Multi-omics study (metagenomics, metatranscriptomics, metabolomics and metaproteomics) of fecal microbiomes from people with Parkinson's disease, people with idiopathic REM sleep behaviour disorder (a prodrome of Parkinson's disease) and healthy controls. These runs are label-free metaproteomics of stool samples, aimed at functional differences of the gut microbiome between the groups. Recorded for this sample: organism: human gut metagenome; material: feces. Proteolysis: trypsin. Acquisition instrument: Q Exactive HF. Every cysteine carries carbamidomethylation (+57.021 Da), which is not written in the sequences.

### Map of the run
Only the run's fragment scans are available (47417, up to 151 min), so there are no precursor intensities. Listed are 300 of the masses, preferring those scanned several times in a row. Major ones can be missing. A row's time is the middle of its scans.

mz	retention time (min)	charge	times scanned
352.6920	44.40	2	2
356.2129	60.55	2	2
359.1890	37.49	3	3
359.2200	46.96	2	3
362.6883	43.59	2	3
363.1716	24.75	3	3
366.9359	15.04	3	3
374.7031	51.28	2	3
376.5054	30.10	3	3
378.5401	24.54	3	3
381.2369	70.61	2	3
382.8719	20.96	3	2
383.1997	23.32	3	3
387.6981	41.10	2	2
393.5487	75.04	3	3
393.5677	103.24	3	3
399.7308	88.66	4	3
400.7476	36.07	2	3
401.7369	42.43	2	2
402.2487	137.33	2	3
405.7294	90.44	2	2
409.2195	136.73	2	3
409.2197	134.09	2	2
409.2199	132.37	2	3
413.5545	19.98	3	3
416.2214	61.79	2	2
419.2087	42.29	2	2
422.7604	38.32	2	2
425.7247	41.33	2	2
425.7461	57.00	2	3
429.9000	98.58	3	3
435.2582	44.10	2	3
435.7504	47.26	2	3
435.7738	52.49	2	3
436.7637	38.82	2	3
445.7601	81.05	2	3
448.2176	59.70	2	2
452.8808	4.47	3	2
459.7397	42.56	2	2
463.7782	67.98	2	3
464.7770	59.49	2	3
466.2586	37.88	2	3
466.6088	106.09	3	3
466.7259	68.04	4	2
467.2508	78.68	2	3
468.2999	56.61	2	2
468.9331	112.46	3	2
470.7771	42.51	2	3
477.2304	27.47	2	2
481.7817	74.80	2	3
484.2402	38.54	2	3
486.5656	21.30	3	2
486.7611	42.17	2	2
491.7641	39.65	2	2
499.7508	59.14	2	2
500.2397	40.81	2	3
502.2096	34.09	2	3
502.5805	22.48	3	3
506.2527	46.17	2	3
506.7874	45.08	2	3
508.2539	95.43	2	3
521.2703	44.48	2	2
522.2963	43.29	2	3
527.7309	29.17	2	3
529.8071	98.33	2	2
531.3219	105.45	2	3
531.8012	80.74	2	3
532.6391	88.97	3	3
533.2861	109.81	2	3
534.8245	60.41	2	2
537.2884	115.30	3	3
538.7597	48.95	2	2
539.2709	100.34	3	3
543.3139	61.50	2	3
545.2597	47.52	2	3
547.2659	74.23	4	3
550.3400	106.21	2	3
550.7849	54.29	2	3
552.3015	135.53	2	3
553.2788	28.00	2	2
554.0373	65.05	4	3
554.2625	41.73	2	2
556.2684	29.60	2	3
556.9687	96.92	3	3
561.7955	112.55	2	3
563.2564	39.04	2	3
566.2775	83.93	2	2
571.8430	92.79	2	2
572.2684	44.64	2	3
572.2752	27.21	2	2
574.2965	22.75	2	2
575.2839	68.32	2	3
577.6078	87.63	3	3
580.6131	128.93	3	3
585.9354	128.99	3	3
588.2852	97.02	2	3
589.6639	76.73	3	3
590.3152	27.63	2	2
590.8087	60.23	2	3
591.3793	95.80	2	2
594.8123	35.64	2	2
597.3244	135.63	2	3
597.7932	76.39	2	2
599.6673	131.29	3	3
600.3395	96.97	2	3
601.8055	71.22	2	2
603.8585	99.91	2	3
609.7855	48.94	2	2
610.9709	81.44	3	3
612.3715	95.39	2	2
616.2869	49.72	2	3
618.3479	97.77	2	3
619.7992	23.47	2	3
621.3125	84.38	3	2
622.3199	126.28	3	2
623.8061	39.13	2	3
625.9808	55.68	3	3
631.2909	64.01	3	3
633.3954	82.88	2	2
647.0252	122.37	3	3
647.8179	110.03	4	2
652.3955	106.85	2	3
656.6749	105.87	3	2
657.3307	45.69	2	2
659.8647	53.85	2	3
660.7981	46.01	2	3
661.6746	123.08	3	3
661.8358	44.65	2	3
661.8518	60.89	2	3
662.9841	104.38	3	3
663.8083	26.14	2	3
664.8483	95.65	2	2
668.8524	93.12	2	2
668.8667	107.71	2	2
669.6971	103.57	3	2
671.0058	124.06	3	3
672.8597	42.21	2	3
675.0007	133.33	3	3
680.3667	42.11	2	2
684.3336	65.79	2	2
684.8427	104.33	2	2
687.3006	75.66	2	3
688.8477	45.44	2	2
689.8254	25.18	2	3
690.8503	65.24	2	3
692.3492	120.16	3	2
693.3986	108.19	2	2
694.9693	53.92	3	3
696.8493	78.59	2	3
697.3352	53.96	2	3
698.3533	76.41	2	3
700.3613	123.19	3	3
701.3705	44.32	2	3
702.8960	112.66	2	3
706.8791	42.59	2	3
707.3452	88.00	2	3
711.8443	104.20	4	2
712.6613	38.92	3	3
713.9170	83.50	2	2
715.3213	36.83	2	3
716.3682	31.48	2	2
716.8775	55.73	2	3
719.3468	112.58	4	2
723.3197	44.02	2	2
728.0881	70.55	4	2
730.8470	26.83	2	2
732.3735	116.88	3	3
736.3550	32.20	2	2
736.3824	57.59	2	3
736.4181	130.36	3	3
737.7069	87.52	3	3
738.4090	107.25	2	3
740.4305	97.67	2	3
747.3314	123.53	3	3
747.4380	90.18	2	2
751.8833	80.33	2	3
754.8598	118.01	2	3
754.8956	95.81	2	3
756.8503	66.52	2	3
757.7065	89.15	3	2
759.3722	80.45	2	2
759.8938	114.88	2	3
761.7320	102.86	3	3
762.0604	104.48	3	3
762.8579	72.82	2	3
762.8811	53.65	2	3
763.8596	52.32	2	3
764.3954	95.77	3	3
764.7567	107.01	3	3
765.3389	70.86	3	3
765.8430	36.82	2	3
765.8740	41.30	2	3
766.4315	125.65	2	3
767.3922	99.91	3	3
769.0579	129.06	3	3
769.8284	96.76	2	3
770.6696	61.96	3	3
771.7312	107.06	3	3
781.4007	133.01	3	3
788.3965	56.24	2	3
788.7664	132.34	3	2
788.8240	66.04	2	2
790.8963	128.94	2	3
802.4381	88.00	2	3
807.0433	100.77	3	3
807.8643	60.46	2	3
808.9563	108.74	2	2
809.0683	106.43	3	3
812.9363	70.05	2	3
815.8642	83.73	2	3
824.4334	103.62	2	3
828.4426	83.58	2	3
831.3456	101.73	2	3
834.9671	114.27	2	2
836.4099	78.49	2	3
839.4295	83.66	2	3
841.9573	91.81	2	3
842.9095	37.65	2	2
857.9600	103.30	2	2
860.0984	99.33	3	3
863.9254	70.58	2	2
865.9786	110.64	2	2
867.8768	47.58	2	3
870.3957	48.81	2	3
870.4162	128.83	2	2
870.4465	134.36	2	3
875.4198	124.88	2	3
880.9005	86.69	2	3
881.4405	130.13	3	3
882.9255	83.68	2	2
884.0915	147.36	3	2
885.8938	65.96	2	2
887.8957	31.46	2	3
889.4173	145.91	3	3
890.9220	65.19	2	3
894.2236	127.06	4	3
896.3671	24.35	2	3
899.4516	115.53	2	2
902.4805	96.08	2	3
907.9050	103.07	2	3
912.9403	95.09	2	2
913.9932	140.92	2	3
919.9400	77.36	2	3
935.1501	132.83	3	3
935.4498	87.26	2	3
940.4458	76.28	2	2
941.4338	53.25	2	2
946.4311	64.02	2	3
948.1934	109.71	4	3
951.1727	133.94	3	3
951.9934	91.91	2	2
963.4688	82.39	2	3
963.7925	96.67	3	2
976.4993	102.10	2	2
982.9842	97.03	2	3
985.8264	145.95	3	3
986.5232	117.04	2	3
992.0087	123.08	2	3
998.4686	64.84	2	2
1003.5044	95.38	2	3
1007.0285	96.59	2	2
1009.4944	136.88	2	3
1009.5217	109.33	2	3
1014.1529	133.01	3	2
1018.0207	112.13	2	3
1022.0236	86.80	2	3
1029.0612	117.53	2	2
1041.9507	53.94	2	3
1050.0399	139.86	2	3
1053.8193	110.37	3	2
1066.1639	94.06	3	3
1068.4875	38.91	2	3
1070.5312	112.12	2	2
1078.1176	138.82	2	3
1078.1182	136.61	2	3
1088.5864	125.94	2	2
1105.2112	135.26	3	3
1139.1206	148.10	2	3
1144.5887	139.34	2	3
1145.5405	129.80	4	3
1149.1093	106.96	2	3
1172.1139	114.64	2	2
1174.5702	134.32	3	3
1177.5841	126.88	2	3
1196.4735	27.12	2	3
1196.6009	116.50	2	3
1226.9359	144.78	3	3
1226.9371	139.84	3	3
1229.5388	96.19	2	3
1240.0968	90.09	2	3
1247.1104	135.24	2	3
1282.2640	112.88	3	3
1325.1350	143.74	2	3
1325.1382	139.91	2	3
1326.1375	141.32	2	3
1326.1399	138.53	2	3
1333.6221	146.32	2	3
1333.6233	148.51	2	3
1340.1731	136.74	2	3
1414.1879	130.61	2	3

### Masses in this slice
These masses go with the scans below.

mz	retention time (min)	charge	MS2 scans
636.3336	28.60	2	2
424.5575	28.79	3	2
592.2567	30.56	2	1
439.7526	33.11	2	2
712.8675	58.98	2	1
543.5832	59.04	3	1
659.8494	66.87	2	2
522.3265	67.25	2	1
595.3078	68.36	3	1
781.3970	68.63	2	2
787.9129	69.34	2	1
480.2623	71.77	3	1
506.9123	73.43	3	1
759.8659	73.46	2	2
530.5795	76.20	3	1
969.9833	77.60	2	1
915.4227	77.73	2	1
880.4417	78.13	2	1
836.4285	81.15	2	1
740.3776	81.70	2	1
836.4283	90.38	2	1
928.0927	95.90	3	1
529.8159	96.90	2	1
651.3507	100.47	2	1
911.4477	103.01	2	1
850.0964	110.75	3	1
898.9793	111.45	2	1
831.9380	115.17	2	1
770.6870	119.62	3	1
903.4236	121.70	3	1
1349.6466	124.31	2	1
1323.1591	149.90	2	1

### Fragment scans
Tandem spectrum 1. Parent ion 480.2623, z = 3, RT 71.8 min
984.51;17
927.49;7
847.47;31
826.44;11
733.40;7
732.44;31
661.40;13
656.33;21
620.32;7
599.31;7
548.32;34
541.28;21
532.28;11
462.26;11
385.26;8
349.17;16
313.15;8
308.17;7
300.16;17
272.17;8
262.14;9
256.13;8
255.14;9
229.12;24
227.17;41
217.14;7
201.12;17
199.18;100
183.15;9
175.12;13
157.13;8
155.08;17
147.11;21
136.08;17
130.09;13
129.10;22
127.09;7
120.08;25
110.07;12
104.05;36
Matched peaks:
ion	m/z
y1 +K	147.11
y2 +D	262.14
y3 +S	349.17
y4 +L	462.26
y5 +H	599.31
y6 +G	656.33
y8 +GI	826.44
y9 +T	927.49
y10 +G	984.51
y11++ +P	541.28
b2 +LI	227.17
y1-H2O	129.10
y1-NH3	130.09
y11-H2O++	532.28
a2	199.18
PG-CO internal	127.09
PG internal	155.08
LS internal	201.12
PGT internal	256.13
IGH internal	308.17
PGTG internal	313.15
M immonium	104.05
H immonium	110.07
Likeliest peptide: LIMPGTGIGHLSDK [99%]

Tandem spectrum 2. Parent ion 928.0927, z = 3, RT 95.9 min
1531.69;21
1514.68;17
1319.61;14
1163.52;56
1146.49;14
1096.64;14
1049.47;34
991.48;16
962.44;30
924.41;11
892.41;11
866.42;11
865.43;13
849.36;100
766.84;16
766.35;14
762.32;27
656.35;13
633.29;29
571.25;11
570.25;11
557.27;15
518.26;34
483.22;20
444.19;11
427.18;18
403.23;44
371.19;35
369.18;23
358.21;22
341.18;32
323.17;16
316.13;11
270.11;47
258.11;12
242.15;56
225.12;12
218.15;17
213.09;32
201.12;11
Matched peaks:
ion	m/z
y2 +AK	218.15
y4 +GQ	403.23
y5 +D	518.26
y6 +D	633.29
y7 +E	762.32
y8 +S	849.36
y9 +L	962.44
y10 +S	1049.47
y11 +N	1163.52
y13 +GV	1319.61
y15 +PD	1531.69
y15++	766.35
b2 +IQ	242.15
b3 +E	371.19
b4 +W	557.27
y2-NH3	201.12
y11-NH3	1146.49
b2-NH3	225.12
b7-H2O	866.42
PD internal	213.09
QE internal	258.11
PDG internal	270.11
EW internal	316.13
PDGV internal	369.18
QEW internal	444.19
PDGVN internal	483.22
PDGVNS internal	570.25
y15++ isotope	766.84
Likeliest peptide: IQEWVNNGYFPDGVNSLSEDDGQAK [99%]

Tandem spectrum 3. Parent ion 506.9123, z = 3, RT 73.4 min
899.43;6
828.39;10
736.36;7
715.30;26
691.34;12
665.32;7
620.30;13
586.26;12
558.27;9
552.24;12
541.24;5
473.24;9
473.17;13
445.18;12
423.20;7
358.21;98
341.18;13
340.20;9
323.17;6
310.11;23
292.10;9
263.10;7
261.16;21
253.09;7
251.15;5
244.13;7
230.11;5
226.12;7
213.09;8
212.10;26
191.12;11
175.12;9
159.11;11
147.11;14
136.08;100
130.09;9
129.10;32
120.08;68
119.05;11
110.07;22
Matched peaks:
ion	m/z
y1 +K	147.11
y2 +N	261.16
y3 +P	358.21
y4 +D	473.24
y5 +F	620.30
y6 +A	691.34
b4	473.17
b5 +I	586.26
b6 +E	715.30
b7 +L	828.39
b8 +A	899.43
y1-H2O	129.10
y1-NH3	130.09
y2-NH3	244.13
y3-H2O	340.20
y3-NH3	341.18
a4	445.18
a5	558.27
PN internal	212.10
DP internal	213.09
HI internal	251.15
DH internal	253.09
FD internal	263.10
GDH internal	310.11
GDHI internal	423.20
H immonium	110.07
F immonium	120.08
Y immonium	136.08
Likeliest peptide: YGDHIELAFDPNK [99%]

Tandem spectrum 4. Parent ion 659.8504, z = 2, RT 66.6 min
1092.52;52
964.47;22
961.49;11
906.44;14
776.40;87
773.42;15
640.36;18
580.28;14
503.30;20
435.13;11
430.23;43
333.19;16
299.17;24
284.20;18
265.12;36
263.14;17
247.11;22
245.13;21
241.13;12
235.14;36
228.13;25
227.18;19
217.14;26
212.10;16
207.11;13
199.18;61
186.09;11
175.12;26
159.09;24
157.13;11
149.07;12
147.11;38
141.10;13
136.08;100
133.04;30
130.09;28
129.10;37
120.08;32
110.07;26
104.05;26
Matched peaks:
ion	m/z
y1 +R	175.12
y6	580.28
y8 +PV	776.40
y10 +GM	964.47
y12 +GA	1092.52
b2 +II	227.18
b3 +G	284.20
a2	199.18
GAG internal	186.09
VGA internal	228.13
IGAG internal	299.17
M immonium	104.05
Y immonium	136.08
Likeliest peptide: IIGAGMPVGAYGGR [99%]

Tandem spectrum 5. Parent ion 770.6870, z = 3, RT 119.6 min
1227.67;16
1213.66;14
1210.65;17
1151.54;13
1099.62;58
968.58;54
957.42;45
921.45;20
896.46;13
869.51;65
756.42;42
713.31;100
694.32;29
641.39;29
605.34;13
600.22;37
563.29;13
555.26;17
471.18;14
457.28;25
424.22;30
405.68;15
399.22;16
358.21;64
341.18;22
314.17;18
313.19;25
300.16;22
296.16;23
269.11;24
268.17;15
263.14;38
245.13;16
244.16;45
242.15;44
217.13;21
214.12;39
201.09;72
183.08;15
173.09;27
Matched peaks:
ion	m/z
y5	563.29
y6 +M	694.32
y8 +NI	921.45
y10 +TE	1151.54
b2 +HM	269.11
b4 +MA	471.18
b5 +E	600.22
b6 +L	713.31
b7++ +P	405.68
b8 +F	957.42
Likeliest peptide: HMMAELPFMATENIMMDAVK [99%]
Probable second peptide in the scan: EAIQMVLDALVNPK/2 at m/z 770.93, with b2 201.09, y2 244.16, b3 314.17, y3 358.21, y4 457.28, y6 641.39, y7 756.42, y8 869.51, y9 968.58, y10 1099.62, y11 1227.67

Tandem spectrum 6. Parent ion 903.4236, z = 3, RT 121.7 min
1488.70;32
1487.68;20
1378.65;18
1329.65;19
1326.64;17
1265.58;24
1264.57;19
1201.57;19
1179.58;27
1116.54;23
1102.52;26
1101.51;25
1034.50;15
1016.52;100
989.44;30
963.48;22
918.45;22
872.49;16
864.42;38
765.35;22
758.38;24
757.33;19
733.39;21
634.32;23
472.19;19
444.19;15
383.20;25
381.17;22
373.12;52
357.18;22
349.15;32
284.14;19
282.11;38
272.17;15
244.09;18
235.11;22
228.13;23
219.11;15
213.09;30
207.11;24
Matched peaks:
ion	m/z
y5	634.32
y6 +V	733.39
y8 +PW	1016.52
y12	1487.68
b9	989.44
y12 isotope	1488.70
Likeliest peptide: MLVCAEDLGMVPDCVPWVMNELK via the M+2 peak [60%]

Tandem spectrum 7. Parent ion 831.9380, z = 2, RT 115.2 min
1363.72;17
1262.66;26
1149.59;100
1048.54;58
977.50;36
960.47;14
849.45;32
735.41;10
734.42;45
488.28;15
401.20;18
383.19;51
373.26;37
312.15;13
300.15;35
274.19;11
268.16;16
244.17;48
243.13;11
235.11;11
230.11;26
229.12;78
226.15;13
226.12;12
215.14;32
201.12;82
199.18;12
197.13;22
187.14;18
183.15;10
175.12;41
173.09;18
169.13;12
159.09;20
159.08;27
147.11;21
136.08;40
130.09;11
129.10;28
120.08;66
Matched peaks:
ion	m/z
y1 +R	175.12
y2 +V	274.19
y3 +V	373.26
y4 +D	488.28
y6 +FV	734.42
y7 +D	849.45
y8 +Q	977.50
y9 +A	1048.54
y10 +T	1149.59
y11 +L	1262.66
y12 +T	1363.72
b2 +DL	229.12
b3 +A	300.15
b4 +T	401.20
y8-NH3	960.47
b4-H2O	383.19
a2	201.12
AT internal	173.09
TL-CO internal	187.14
TL-H2O internal	197.13
TL internal	215.14
F immonium	120.08
Likeliest peptide: DLATLTAQDFVDVVR [99%]

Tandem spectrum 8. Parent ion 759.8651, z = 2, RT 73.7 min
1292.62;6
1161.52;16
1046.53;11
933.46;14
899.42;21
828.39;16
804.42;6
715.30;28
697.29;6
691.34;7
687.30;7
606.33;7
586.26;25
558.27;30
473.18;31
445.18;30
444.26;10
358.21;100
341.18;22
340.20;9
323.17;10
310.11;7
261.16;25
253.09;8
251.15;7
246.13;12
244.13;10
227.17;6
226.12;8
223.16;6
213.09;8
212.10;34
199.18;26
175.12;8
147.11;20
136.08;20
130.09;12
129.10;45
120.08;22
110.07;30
Same neutral mass as scan 3, in a different charge state and at about the same time. Recurring here: scan 3's b5, b6, b7, b8, y1, y2, y3 and y6.
Matched peaks:
ion	m/z
y1 +K	147.11
y2 +N	261.16
y3 +P	358.21
y6 +AFD	691.34
y7 +L	804.42
y8 +E	933.46
b4	473.18
b5 +I	586.26
b6 +E	715.30
b7 +L	828.39
b8 +A	899.42
b10 +FD	1161.52
y1-H2O	129.10
y1-NH3	130.09
y2-NH3	244.13
y3-H2O	340.20
y3-NH3	341.18
b6-H2O	697.29
a4	445.18
a5	558.27
a6	687.30
PN internal	212.10
DP internal	213.09
HI-CO internal	223.16
HI internal	251.15
DH internal	253.09
GDH internal	310.11
H immonium	110.07
F immonium	120.08
Y immonium	136.08
Likeliest peptide: YGDHIELAFDPNK [99%]

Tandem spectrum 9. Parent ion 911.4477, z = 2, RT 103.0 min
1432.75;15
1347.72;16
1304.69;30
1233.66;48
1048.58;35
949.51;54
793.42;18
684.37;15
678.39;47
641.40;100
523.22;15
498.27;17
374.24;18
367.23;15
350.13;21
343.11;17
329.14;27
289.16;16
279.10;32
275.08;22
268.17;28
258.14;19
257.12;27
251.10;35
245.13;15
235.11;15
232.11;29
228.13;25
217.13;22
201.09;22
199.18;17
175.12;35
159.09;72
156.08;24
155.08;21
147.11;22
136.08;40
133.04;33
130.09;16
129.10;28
Matched peaks: nothing assigned
Likeliest peptide: unknown

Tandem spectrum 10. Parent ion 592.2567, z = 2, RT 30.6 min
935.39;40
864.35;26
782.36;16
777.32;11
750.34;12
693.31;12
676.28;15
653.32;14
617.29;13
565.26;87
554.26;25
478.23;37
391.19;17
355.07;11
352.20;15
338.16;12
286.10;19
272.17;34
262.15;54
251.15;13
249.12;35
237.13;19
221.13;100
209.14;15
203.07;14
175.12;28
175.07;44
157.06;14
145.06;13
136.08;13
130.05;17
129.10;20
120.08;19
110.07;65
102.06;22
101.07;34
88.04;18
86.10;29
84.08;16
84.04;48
Matched peaks:
ion	m/z
y1 +R	175.12
y2 +P	272.17
y5 +SEE	617.29
y6 +C	777.32
y7 +S	864.35
y8 +A	935.39
b2 +TF	249.12
a2	221.13
E-H2O immonium	84.04
E immonium	102.06
F immonium	120.08
Likeliest peptide: TFASCSEEPR [99%]

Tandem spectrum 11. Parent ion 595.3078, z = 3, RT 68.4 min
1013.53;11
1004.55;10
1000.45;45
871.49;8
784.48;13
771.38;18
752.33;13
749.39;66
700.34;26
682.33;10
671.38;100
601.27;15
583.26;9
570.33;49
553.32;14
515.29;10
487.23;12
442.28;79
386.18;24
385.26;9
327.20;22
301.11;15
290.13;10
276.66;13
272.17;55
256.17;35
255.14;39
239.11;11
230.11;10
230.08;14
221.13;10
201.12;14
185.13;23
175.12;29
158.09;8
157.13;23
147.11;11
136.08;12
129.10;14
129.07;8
Matched peaks:
ion	m/z
y1 +R	175.12
y2 +P	272.17
y3 +L	385.26
y4 +G	442.28
y5 +Q	570.33
y6 +T	671.38
y10	1013.53
b3 +TFH	386.18
b4 +T	487.23
b6 +GG	601.27
b7 +V	700.34
b8 +A	771.38
b11 +GGD	1000.45
y1-NH3	158.09
y2-NH3	255.14
b6-H2O	583.26
b7-H2O	682.33
a2	221.13
AG internal	129.07
GGD internal	230.08
TQ internal	230.11
HT internal	239.11
AGGD internal	301.11
Likeliest peptide: TFHTGGVAGGDITQGLPR [99%]

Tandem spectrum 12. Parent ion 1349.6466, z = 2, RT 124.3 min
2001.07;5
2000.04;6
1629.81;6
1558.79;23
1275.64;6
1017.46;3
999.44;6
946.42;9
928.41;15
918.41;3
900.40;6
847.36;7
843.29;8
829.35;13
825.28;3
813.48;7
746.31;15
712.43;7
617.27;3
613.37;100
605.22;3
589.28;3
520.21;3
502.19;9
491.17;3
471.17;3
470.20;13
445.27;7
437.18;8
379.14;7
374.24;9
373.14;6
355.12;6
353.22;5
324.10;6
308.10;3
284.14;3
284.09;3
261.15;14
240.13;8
Matched peaks:
ion	m/z
y3 +GGK	261.15
y4 +L	374.24
y5 +A	445.27
y7 +PA	613.37
y8 +V	712.43
y9 +T	813.48
y13	1275.64
y15 +PW	1558.79
y16 +A	1629.81
b4	373.14
b5 +F	520.21
b7 +CY	843.29
y19-H2O	2001.07
b3-H2O	284.09
b4-H2O	355.12
b5-H2O	502.19
b7-H2O	825.28
PAA internal	240.13
PW internal	284.14
FC internal	308.10
CY internal	324.10
PAAL internal	353.22
AFC internal	379.14
CYI internal	437.18
PWGE internal	470.20
FCY internal	471.17
PWGEF internal	617.27
PWGEFE internal	746.31
Likeliest peptide: EGDAFCYILAPWGEFETVPAALGGK [99%]

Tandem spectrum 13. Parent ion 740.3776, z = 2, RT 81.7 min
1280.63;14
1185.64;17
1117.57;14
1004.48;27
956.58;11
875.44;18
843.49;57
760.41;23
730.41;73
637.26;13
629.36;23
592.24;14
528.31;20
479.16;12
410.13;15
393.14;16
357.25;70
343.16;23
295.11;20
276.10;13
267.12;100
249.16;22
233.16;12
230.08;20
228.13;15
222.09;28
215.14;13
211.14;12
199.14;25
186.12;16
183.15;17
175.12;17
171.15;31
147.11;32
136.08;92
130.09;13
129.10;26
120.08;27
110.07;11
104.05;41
Matched peaks:
ion	m/z
y1 +K	147.11
y3 +PL	357.25
y5 +GN	528.31
y6 +T	629.36
y7 +T	730.41
y8 +I	843.49
y9 +L	956.58
y11 +DN	1185.64
b2 +MY	295.11
b3 +D	410.13
b5 +NL	637.26
y1-H2O	129.10
y1-NH3	130.09
a2	267.12
PL-CO internal	183.15
PL internal	211.14
IT internal	215.14
NL internal	228.13
DN internal	230.08
DNL internal	343.16
YDN internal	393.14
M immonium	104.05
Y immonium	136.08
Likeliest peptide: MYDNLITTGNPLK [99%]

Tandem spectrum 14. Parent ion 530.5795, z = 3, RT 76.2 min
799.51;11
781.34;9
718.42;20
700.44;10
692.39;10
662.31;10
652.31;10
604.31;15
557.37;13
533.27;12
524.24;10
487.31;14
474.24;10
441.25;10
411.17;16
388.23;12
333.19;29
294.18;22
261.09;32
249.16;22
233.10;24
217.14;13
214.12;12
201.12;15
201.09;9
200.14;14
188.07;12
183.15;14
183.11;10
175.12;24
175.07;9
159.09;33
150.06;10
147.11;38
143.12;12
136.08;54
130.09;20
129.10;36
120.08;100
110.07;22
Matched peaks:
ion	m/z
y1 +K	147.11
y2 +W	333.19
y4 +AE	533.27
y5 +E	662.31
b4	411.17
b5 +I	524.24
b6 +Q	652.31
b7 +E	781.34
y1-H2O	129.10
y1-NH3	130.09
a2	175.07
EA internal	201.09
H immonium	110.07
F immonium	120.08
W immonium	159.09
Likeliest peptide: DSAHIQEFEAEWK [99%]

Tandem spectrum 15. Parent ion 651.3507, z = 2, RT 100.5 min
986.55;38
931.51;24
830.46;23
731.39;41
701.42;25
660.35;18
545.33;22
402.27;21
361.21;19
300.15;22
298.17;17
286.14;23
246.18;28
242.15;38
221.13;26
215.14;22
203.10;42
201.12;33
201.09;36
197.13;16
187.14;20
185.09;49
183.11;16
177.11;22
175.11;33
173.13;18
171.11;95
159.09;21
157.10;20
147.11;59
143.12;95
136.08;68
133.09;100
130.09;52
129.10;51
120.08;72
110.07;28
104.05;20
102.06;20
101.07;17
Matched peaks:
ion	m/z
y1 +K	147.11
y2 +V	246.18
y3 +D	361.21
y5 +AL	545.33
y6 +D	660.35
y7 +A	731.39
y8 +V	830.46
y9 +T	931.51
b2 +GL	171.11
b3 +A	242.15
y1-H2O	129.10
y1-NH3	130.09
a2	143.12
VAD internal	286.14
DAL internal	300.15
E immonium	102.06
Likeliest peptide: GLAETVADALDVK [99%]

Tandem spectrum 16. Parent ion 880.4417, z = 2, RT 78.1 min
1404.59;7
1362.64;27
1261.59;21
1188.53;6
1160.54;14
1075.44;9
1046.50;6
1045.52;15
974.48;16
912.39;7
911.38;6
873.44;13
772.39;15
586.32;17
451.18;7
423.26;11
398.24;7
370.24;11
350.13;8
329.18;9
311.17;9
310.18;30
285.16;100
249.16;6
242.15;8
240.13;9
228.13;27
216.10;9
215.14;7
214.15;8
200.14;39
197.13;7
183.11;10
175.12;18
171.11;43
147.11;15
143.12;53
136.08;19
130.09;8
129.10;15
Matched peaks:
ion	m/z
y1 +K	147.11
y2 +Y	310.18
y3 +I	423.26
y4 +Y	586.32
y6 +GE	772.39
y7 +T	873.44
y8 +T	974.48
y10 +DA	1160.54
y11 +T	1261.59
y12 +T	1362.64
b2 +GI	171.11
b3 +N	285.16
b4 +I	398.24
b11	1045.52
y1-H2O	129.10
y1-NH3	130.09
a2	143.12
a4	370.24
IT-H2O internal	197.13
IN-CO internal	200.14
IT internal	215.14
IN internal	228.13
NIT-H2O internal	311.17
NIT internal	329.18
GEY internal	350.13
TGEY internal	451.18
Y immonium	136.08
Likeliest peptide: GINITTDATTGEYIYK [99%]

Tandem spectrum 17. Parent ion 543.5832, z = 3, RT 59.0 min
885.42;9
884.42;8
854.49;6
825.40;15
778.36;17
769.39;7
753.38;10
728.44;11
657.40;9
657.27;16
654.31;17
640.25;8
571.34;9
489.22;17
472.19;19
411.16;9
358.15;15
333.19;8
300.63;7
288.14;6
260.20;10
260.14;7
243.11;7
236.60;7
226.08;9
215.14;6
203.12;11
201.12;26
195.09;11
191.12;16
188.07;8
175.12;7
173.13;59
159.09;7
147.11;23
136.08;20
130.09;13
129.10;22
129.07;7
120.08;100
Matched peaks:
ion	m/z
y1 +K	147.11
y2 +L	260.20
y7	825.40
b2 +HG	195.09
b3 +Y	358.15
b4 +N	472.19
b4++	236.60
b5++ +Q	300.63
b6 +G	657.27
y1-H2O	129.10
y1-NH3	130.09
b6-NH3	640.25
NQ internal	243.11
F immonium	120.08
Y immonium	136.08
Likeliest peptide: HGYNQGFGTDEYLK [99%]

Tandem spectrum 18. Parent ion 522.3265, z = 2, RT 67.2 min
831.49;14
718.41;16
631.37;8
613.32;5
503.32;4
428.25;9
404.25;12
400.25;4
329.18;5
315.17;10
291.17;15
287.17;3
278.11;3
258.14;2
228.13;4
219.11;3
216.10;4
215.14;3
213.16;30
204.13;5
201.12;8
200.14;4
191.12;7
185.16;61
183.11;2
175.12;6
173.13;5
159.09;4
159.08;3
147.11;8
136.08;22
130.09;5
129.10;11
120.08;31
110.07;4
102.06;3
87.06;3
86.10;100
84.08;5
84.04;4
Matched peaks: nothing assigned
Likeliest peptide: no reliable match

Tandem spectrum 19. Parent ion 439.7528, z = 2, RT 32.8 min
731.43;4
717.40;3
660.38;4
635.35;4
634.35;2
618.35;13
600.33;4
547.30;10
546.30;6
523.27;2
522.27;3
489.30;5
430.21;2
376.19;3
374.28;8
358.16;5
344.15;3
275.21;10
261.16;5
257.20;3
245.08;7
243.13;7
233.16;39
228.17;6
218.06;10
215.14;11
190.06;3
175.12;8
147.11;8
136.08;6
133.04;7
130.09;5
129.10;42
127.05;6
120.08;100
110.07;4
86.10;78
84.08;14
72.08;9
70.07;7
Matched peaks:
ion	m/z
y1 +K	147.11
y2 +K	275.21
y3 +V	374.28
y4 +D	489.30
y5 +E	618.35
y6 +L	731.43
b2 +FL	261.16
y1-H2O	129.10
y1-NH3	130.09
y2-H2O	257.20
y5-H2O	600.33
a2	233.16
LE-CO internal	215.14
VK internal	228.17
LE internal	243.13
ED internal	245.08
EDV internal	344.15
LED internal	358.16
V immonium	72.08
K-NH3 immonium	84.08
L/I immonium	86.10
F immonium	120.08
Likeliest peptide: FLEDVKK [95%]

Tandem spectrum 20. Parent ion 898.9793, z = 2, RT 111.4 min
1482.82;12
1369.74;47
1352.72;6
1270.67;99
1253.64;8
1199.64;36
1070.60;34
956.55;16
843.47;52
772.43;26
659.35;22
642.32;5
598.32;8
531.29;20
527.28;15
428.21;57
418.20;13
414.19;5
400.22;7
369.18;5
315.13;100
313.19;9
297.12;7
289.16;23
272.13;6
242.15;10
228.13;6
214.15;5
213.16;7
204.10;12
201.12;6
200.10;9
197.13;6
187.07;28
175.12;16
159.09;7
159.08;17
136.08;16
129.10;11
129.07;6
Matched peaks:
ion	m/z
y1 +R	175.12
y2 +N	289.16
y3 +E	418.20
y4 +L	531.29
y5 +Q	659.35
y6 +L	772.43
y7 +A	843.47
y8 +I	956.55
y9 +N	1070.60
y10 +E	1199.64
y11 +A	1270.67
y12 +V	1369.74
y13 +L	1482.82
b2 +DA	187.07
b3 +Q	315.13
b4 +L	428.21
b5 +V	527.28
b6 +A	598.32
y2-NH3	272.13
y5-NH3	642.32
y11-NH3	1253.64
y12-NH3	1352.72
b3-H2O	297.12
a2	159.08
AQ internal	200.10
LV internal	213.16
QL-CO internal	214.15
NI internal	228.13
QL internal	242.15
AQL internal	313.19
Likeliest peptide: DAQLVAENIALQLENR [99%]

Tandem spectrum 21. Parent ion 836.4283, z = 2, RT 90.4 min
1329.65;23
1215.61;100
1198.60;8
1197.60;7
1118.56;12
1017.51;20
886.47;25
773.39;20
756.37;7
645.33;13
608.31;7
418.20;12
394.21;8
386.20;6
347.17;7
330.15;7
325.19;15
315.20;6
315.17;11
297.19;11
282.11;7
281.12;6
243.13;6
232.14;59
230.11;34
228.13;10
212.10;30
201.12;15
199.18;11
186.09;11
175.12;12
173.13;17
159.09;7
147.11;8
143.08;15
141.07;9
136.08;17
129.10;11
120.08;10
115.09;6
Matched peaks:
ion	m/z
y1 +R	175.12
y2 +G	232.14
y3 +N(deam)	347.17
y4 +A	418.20
y6 +NI	645.33
y7 +Q	773.39
y8 +I	886.47
y9 +M	1017.51
y10 +T	1118.56
y11 +P	1215.61
y11++	608.31
y12 +N	1329.65
b2 +AA	143.08
b3 +S	230.11
y7-NH3	756.37
y11-H2O	1197.60
b3-H2O	212.10
b4-H2O	325.19
a2	115.09
SL-CO internal	173.13
SL internal	201.12
LN internal	228.13
SLN internal	315.17
PTM internal	330.15
ASLN internal	386.20
y11-H2O isotope	1198.60
Likeliest peptide: AASLNPTMIQNIAN(deam)GR [99%]

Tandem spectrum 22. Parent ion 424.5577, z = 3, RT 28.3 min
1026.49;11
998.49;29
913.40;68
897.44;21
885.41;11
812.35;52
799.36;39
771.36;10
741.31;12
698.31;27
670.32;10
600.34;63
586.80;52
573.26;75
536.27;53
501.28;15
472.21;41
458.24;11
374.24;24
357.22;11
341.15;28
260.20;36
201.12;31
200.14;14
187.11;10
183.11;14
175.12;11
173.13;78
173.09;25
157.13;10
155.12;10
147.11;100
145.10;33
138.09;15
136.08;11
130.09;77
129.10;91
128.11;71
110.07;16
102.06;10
Matched peaks:
ion	m/z
y1 +K	147.11
y2 +L	260.20
y3 +N	374.24
y5 +PE	600.34
y9++	536.27
y10++ +T	586.80
b2 +VT	201.12
y1-H2O	129.10
y1-NH3	130.09
b2-H2O	183.11
a2	173.13
TA-CO internal	145.10
TA internal	173.09
PEN internal	341.15
TAER internal	458.24
AERD internal	472.21
E immonium	102.06
Likeliest peptide: VTAERDPENLK [99%]

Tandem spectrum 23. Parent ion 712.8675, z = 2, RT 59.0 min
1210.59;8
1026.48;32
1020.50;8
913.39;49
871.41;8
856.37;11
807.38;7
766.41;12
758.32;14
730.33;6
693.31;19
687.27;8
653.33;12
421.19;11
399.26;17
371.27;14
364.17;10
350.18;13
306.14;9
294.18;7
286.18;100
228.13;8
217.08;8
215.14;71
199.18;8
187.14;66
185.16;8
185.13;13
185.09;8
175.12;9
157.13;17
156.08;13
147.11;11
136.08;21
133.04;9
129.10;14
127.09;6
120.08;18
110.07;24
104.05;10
Matched peaks:
ion	m/z
y1 +H	156.08
y3 +HA	364.17
y4 +G	421.19
y7 +GSQ	693.31
y8 +Y	856.37
y9 +G	913.39
y10 +I	1026.48
y12 +AI	1210.59
b2 +TI	215.14
b3 +A	286.18
b4 +I	399.26
a2	187.14
a4	371.27
IA-CO internal	157.13
IA internal	185.13
H immonium	110.07
Y immonium	136.08
Likeliest peptide: TIAIIGYGSQGHAH [99%]

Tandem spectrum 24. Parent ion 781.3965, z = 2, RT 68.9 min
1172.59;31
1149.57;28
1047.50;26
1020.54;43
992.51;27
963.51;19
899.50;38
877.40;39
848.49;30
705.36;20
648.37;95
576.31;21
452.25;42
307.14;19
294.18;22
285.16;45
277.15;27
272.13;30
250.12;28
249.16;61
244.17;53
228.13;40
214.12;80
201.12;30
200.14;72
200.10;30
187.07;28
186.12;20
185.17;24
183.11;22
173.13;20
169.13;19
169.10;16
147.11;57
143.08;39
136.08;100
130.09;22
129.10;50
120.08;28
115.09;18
Matched peaks:
ion	m/z
y1 +K	147.11
y2 +F	294.18
y4 +SA	452.25
y6 +PV	648.37
y8 +SL	848.49
y9 +N(deam)	963.51
y10 +G	1020.54
y11 +E	1149.57
b2 +VN	214.12
b3 +A	285.16
y1-H2O	129.10
y1-NH3	130.09
y2-NH3	277.15
a2	186.12
F immonium	120.08
Likeliest peptide: VNAQEGN(deam)SLPVSAFK [99%]

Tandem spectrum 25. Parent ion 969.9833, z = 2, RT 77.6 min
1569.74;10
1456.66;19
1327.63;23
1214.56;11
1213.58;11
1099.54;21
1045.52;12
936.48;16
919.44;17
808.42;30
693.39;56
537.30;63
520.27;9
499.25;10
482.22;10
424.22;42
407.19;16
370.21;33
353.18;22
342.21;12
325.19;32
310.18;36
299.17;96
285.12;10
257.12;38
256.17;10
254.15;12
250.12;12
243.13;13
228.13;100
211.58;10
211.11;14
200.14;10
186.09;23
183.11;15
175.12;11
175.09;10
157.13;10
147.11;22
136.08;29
Matched peaks:
ion	m/z
y1 +K	147.11
y2 +Y	310.18
y3 +N	424.22
y4 +L	537.30
y6 +GV	693.39
y7 +D	808.42
y8 +Q	936.48
y9 +Y	1099.54
y10 +N	1213.58
y11 +N	1327.63
y12 +E	1456.66
y13 +L	1569.74
b2 +LN	228.13
b3 +A	299.17
b4 +A	370.21
y3-NH3	407.19
y4-NH3	520.27
y8-NH3	919.44
b2-NH3	211.11
b4-NH3	353.18
a2	200.14
a4	342.21
NA internal	186.09
LE internal	243.13
AAL internal	256.17
NAA internal	257.12
Y immonium	136.08
Likeliest peptide: LNAALENNYQDGVLNYK [99%]

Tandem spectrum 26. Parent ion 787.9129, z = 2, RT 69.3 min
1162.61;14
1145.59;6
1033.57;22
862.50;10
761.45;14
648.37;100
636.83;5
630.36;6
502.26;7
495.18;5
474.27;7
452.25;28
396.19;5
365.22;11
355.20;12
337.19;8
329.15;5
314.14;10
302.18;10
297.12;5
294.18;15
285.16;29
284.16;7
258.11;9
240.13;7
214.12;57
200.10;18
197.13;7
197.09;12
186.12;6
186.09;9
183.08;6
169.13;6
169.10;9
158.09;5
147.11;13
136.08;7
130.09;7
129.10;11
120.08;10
Matched peaks: nothing assigned
Likeliest peptide: unknown

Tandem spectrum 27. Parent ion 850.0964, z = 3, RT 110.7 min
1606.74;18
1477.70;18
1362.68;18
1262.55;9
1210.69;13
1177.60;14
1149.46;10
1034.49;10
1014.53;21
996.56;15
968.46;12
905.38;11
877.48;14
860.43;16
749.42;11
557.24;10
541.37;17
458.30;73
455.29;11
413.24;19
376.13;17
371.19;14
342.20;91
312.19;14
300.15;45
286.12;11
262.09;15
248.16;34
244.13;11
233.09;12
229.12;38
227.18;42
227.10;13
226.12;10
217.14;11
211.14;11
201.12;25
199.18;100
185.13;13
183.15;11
Matched peaks:
ion	m/z
y2 +TK	248.16
y4 +PL	458.30
y6 +YQ	749.42
y7 +Q	877.48
y8 +H	1014.53
y9 +Y	1177.60
y12 +GGA	1362.68
y13 +D	1477.70
y14 +E	1606.74
y15++ +L	860.43
b2 +LL	227.18
b3 +D	342.20
b4 +L	455.29
a2	199.18
PL-CO internal	183.15
LA internal	185.13
LD-CO internal	201.12
PL internal	211.14
QP internal	226.12
LD internal	229.12
AAT internal	244.13
DLA internal	300.15
PLT internal	312.19
DLAA internal	371.19
LDLA internal	413.24
HQYQ internal	557.24
Likeliest peptide: LLDLAATQ(deam)LEDGGAYHQYQPLTK via the M+2 peak [75%]; else LLDLAATQLEDGGAYHQYQPLTK via the M+3 peak [15%]
The extra dalton could be deamidation or an isotope peak.

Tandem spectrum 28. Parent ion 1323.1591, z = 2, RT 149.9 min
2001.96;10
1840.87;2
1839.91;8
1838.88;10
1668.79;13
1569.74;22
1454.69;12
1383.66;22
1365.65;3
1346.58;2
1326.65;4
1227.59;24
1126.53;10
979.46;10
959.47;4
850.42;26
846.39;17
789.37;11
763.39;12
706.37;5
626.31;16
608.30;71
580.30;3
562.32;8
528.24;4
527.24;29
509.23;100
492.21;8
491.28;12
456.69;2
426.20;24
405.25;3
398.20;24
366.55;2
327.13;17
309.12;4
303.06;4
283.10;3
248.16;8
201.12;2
Matched peaks: nothing assigned
Likeliest peptide: no reliable match

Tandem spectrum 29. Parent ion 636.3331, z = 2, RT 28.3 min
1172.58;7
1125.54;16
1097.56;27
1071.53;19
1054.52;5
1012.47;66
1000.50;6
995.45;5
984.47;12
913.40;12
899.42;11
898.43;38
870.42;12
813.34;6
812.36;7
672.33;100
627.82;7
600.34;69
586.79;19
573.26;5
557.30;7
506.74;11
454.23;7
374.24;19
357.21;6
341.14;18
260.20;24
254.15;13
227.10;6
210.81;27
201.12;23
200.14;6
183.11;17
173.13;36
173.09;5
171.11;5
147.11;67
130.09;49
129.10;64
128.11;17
The same neutral mass as scan 22, in a different charge state and at about the same time. The peaks in common include that scan's b2, y1, y2, y3, y5 and y10++.
Matched peaks:
ion	m/z
y1 +K	147.11
y2 +L	260.20
y3 +N	374.24
y5 +PE	600.34
y8 +ERD	1000.50
y9 +A	1071.53
y10 +T	1172.58
y10++	586.79
b2 +VT	201.12
b5 +AER	557.30
b6 +D	672.33
b8 +PE	898.43
b9 +N	1012.47
b9++	506.74
b10 +L	1125.54
y1-H2O	129.10
y1-NH3	130.09
y3-NH3	357.21
y9-NH3	1054.52
b2-H2O	183.11
b3-H2O	254.15
b9-NH3	995.45
a2	173.13
a9	984.47
a10	1097.56
p-NH3++	627.82
TA internal	173.09
PE internal	227.10
PEN internal	341.14
PENL internal	454.23
Likeliest peptide: VTAERDPENLK [99%]

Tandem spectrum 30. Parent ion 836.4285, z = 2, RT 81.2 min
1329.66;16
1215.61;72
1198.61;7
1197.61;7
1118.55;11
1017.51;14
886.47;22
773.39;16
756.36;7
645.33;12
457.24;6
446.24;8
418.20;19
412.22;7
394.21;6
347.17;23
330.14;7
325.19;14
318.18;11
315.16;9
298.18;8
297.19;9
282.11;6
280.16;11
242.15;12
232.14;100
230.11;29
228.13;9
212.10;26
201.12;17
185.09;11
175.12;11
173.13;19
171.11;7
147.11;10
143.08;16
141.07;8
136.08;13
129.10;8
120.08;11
Same precursor as scan 21, but 9 min earlier. Shared peaks include that scan's y4, y6, y7, y8, y9, y10, y11 and y12.
Matched peaks:
ion	m/z
y1 +R	175.12
y2 +G	232.14
y3 +N(deam)	347.17
y4 +A	418.20
y6 +NI	645.33
y7 +Q	773.39
y8 +I	886.47
y9 +M	1017.51
y10 +T	1118.55
y11 +P	1215.61
y12 +N	1329.66
b2 +AA	143.08
b3 +S	230.11
b5 +LN	457.24
y3-NH3	330.14
y7-NH3	756.36
y11-H2O	1197.61
b3-H2O	212.10
b4-H2O	325.19
SL-CO internal	173.13
SL internal	201.12
LN internal	228.13
IQ internal	242.15
SLN internal	315.16
SLNP internal	412.22
y11-H2O isotope	1198.61
Likeliest peptide: AASLNPTMIQNIAN(deam)GR [99%]

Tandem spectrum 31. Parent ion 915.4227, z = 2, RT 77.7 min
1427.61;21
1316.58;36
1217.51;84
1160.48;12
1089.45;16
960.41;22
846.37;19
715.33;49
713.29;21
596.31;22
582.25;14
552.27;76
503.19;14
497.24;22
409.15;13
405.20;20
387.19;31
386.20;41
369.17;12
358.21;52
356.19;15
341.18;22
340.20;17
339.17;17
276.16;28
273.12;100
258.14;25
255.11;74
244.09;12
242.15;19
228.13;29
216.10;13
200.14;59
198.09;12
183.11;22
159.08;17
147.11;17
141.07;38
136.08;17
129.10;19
Matched peaks:
ion	m/z
y1 +K	147.11
y2 +E	276.16
y3 +E	405.20
y4 +F	552.27
y5 +Y	715.33
y6 +M	846.37
y7 +N	960.41
y8 +E	1089.45
y9 +A	1160.48
y10 +G	1217.51
y11 +V	1316.58
b2 +GT	159.08
b3 +N	273.12
b4 +I	386.20
y1-H2O	129.10
y2-H2O	258.14
y3-H2O	387.19
y12-NH3	1427.61
b2-H2O	141.07
b3-H2O	255.11
b4-NH3	369.17
b5-NH3	497.24
b6-NH3	596.31
a4	358.21
TN-H2O internal	198.09
NI-CO internal	200.14
TN internal	216.10
NI internal	228.13
IQ internal	242.15
EN internal	244.09
NIQ internal	356.19
NMY internal	409.15
Y immonium	136.08
Likeliest peptide: GTNIQVGAENMYFEEK [99%]

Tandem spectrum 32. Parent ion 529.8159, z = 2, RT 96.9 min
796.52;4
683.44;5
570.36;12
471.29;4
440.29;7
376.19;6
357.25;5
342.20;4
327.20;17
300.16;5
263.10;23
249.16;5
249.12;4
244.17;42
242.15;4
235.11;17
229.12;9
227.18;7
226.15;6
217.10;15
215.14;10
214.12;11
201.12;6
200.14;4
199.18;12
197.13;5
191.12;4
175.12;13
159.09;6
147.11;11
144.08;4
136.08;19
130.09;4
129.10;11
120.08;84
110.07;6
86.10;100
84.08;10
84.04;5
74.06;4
Matched peaks:
ion	m/z
y1 +K	147.11
y2 +P	244.17
y3 +I	357.25
y4 +N	471.29
y5 +V	570.36
y6 +I	683.44
y7 +L	796.52
b2 +FD	263.10
b3 +L	376.19
y1-H2O	129.10
y1-NH3	130.09
y2-H2O	226.15
a2	235.11
LI-CO internal	199.18
DL-CO internal	201.12
VN internal	214.12
LI internal	227.18
DL internal	229.12
IVN internal	327.20
DLI internal	342.20
LIVN internal	440.29
K-NH3 immonium	84.08
L/I immonium	86.10
F immonium	120.08
Likeliest peptide: FDLIVNIPK [99%]

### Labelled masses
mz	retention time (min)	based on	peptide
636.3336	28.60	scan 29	VTAERDPENLK
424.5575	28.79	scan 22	VTAERDPENLK
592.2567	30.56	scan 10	TFASCSEEPR
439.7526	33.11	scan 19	FLEDVKK
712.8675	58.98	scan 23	TIAIIGYGSQGHAH
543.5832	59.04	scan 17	HGYNQGFGTDEYLK
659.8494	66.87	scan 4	IIGAGMPVGAYGGR
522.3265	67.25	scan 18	not assigned
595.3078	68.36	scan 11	TFHTGGVAGGDITQGLPR
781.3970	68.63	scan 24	VNAQEGN(deam)SLPVSAFK
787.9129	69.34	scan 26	not assigned
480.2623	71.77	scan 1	LIMPGTGIGHLSDK
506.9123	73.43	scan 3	YGDHIELAFDPNK
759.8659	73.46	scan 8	YGDHIELAFDPNK
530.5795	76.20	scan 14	DSAHIQEFEAEWK
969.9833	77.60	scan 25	LNAALENNYQDGVLNYK
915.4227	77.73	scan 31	GTNIQVGAENMYFEEK
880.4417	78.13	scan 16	GINITTDATTGEYIYK
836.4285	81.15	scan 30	AASLNPTMIQNIAN(deam)GR
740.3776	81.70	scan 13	MYDNLITTGNPLK
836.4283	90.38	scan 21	AASLNPTMIQNIAN(deam)GR
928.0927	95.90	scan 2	IQEWVNNGYFPDGVNSLSEDDGQAK
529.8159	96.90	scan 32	FDLIVNIPK
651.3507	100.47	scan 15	GLAETVADALDVK
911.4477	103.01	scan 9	not assigned
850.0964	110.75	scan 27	LLDLAATQ(deam)LEDGGAYHQYQPLTK via the M+2 peak (uncertain)
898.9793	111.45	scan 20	DAQLVAENIALQLENR
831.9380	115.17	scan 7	DLATLTAQDFVDVVR
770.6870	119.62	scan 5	HMMAELPFMATENIMMDAVK
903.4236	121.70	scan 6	MLVCAEDLGMVPDCVPWVMNELK via the M+2 peak (uncertain)
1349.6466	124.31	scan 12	EGDAFCYILAPWGEFETVPAALGGK
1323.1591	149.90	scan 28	not assigned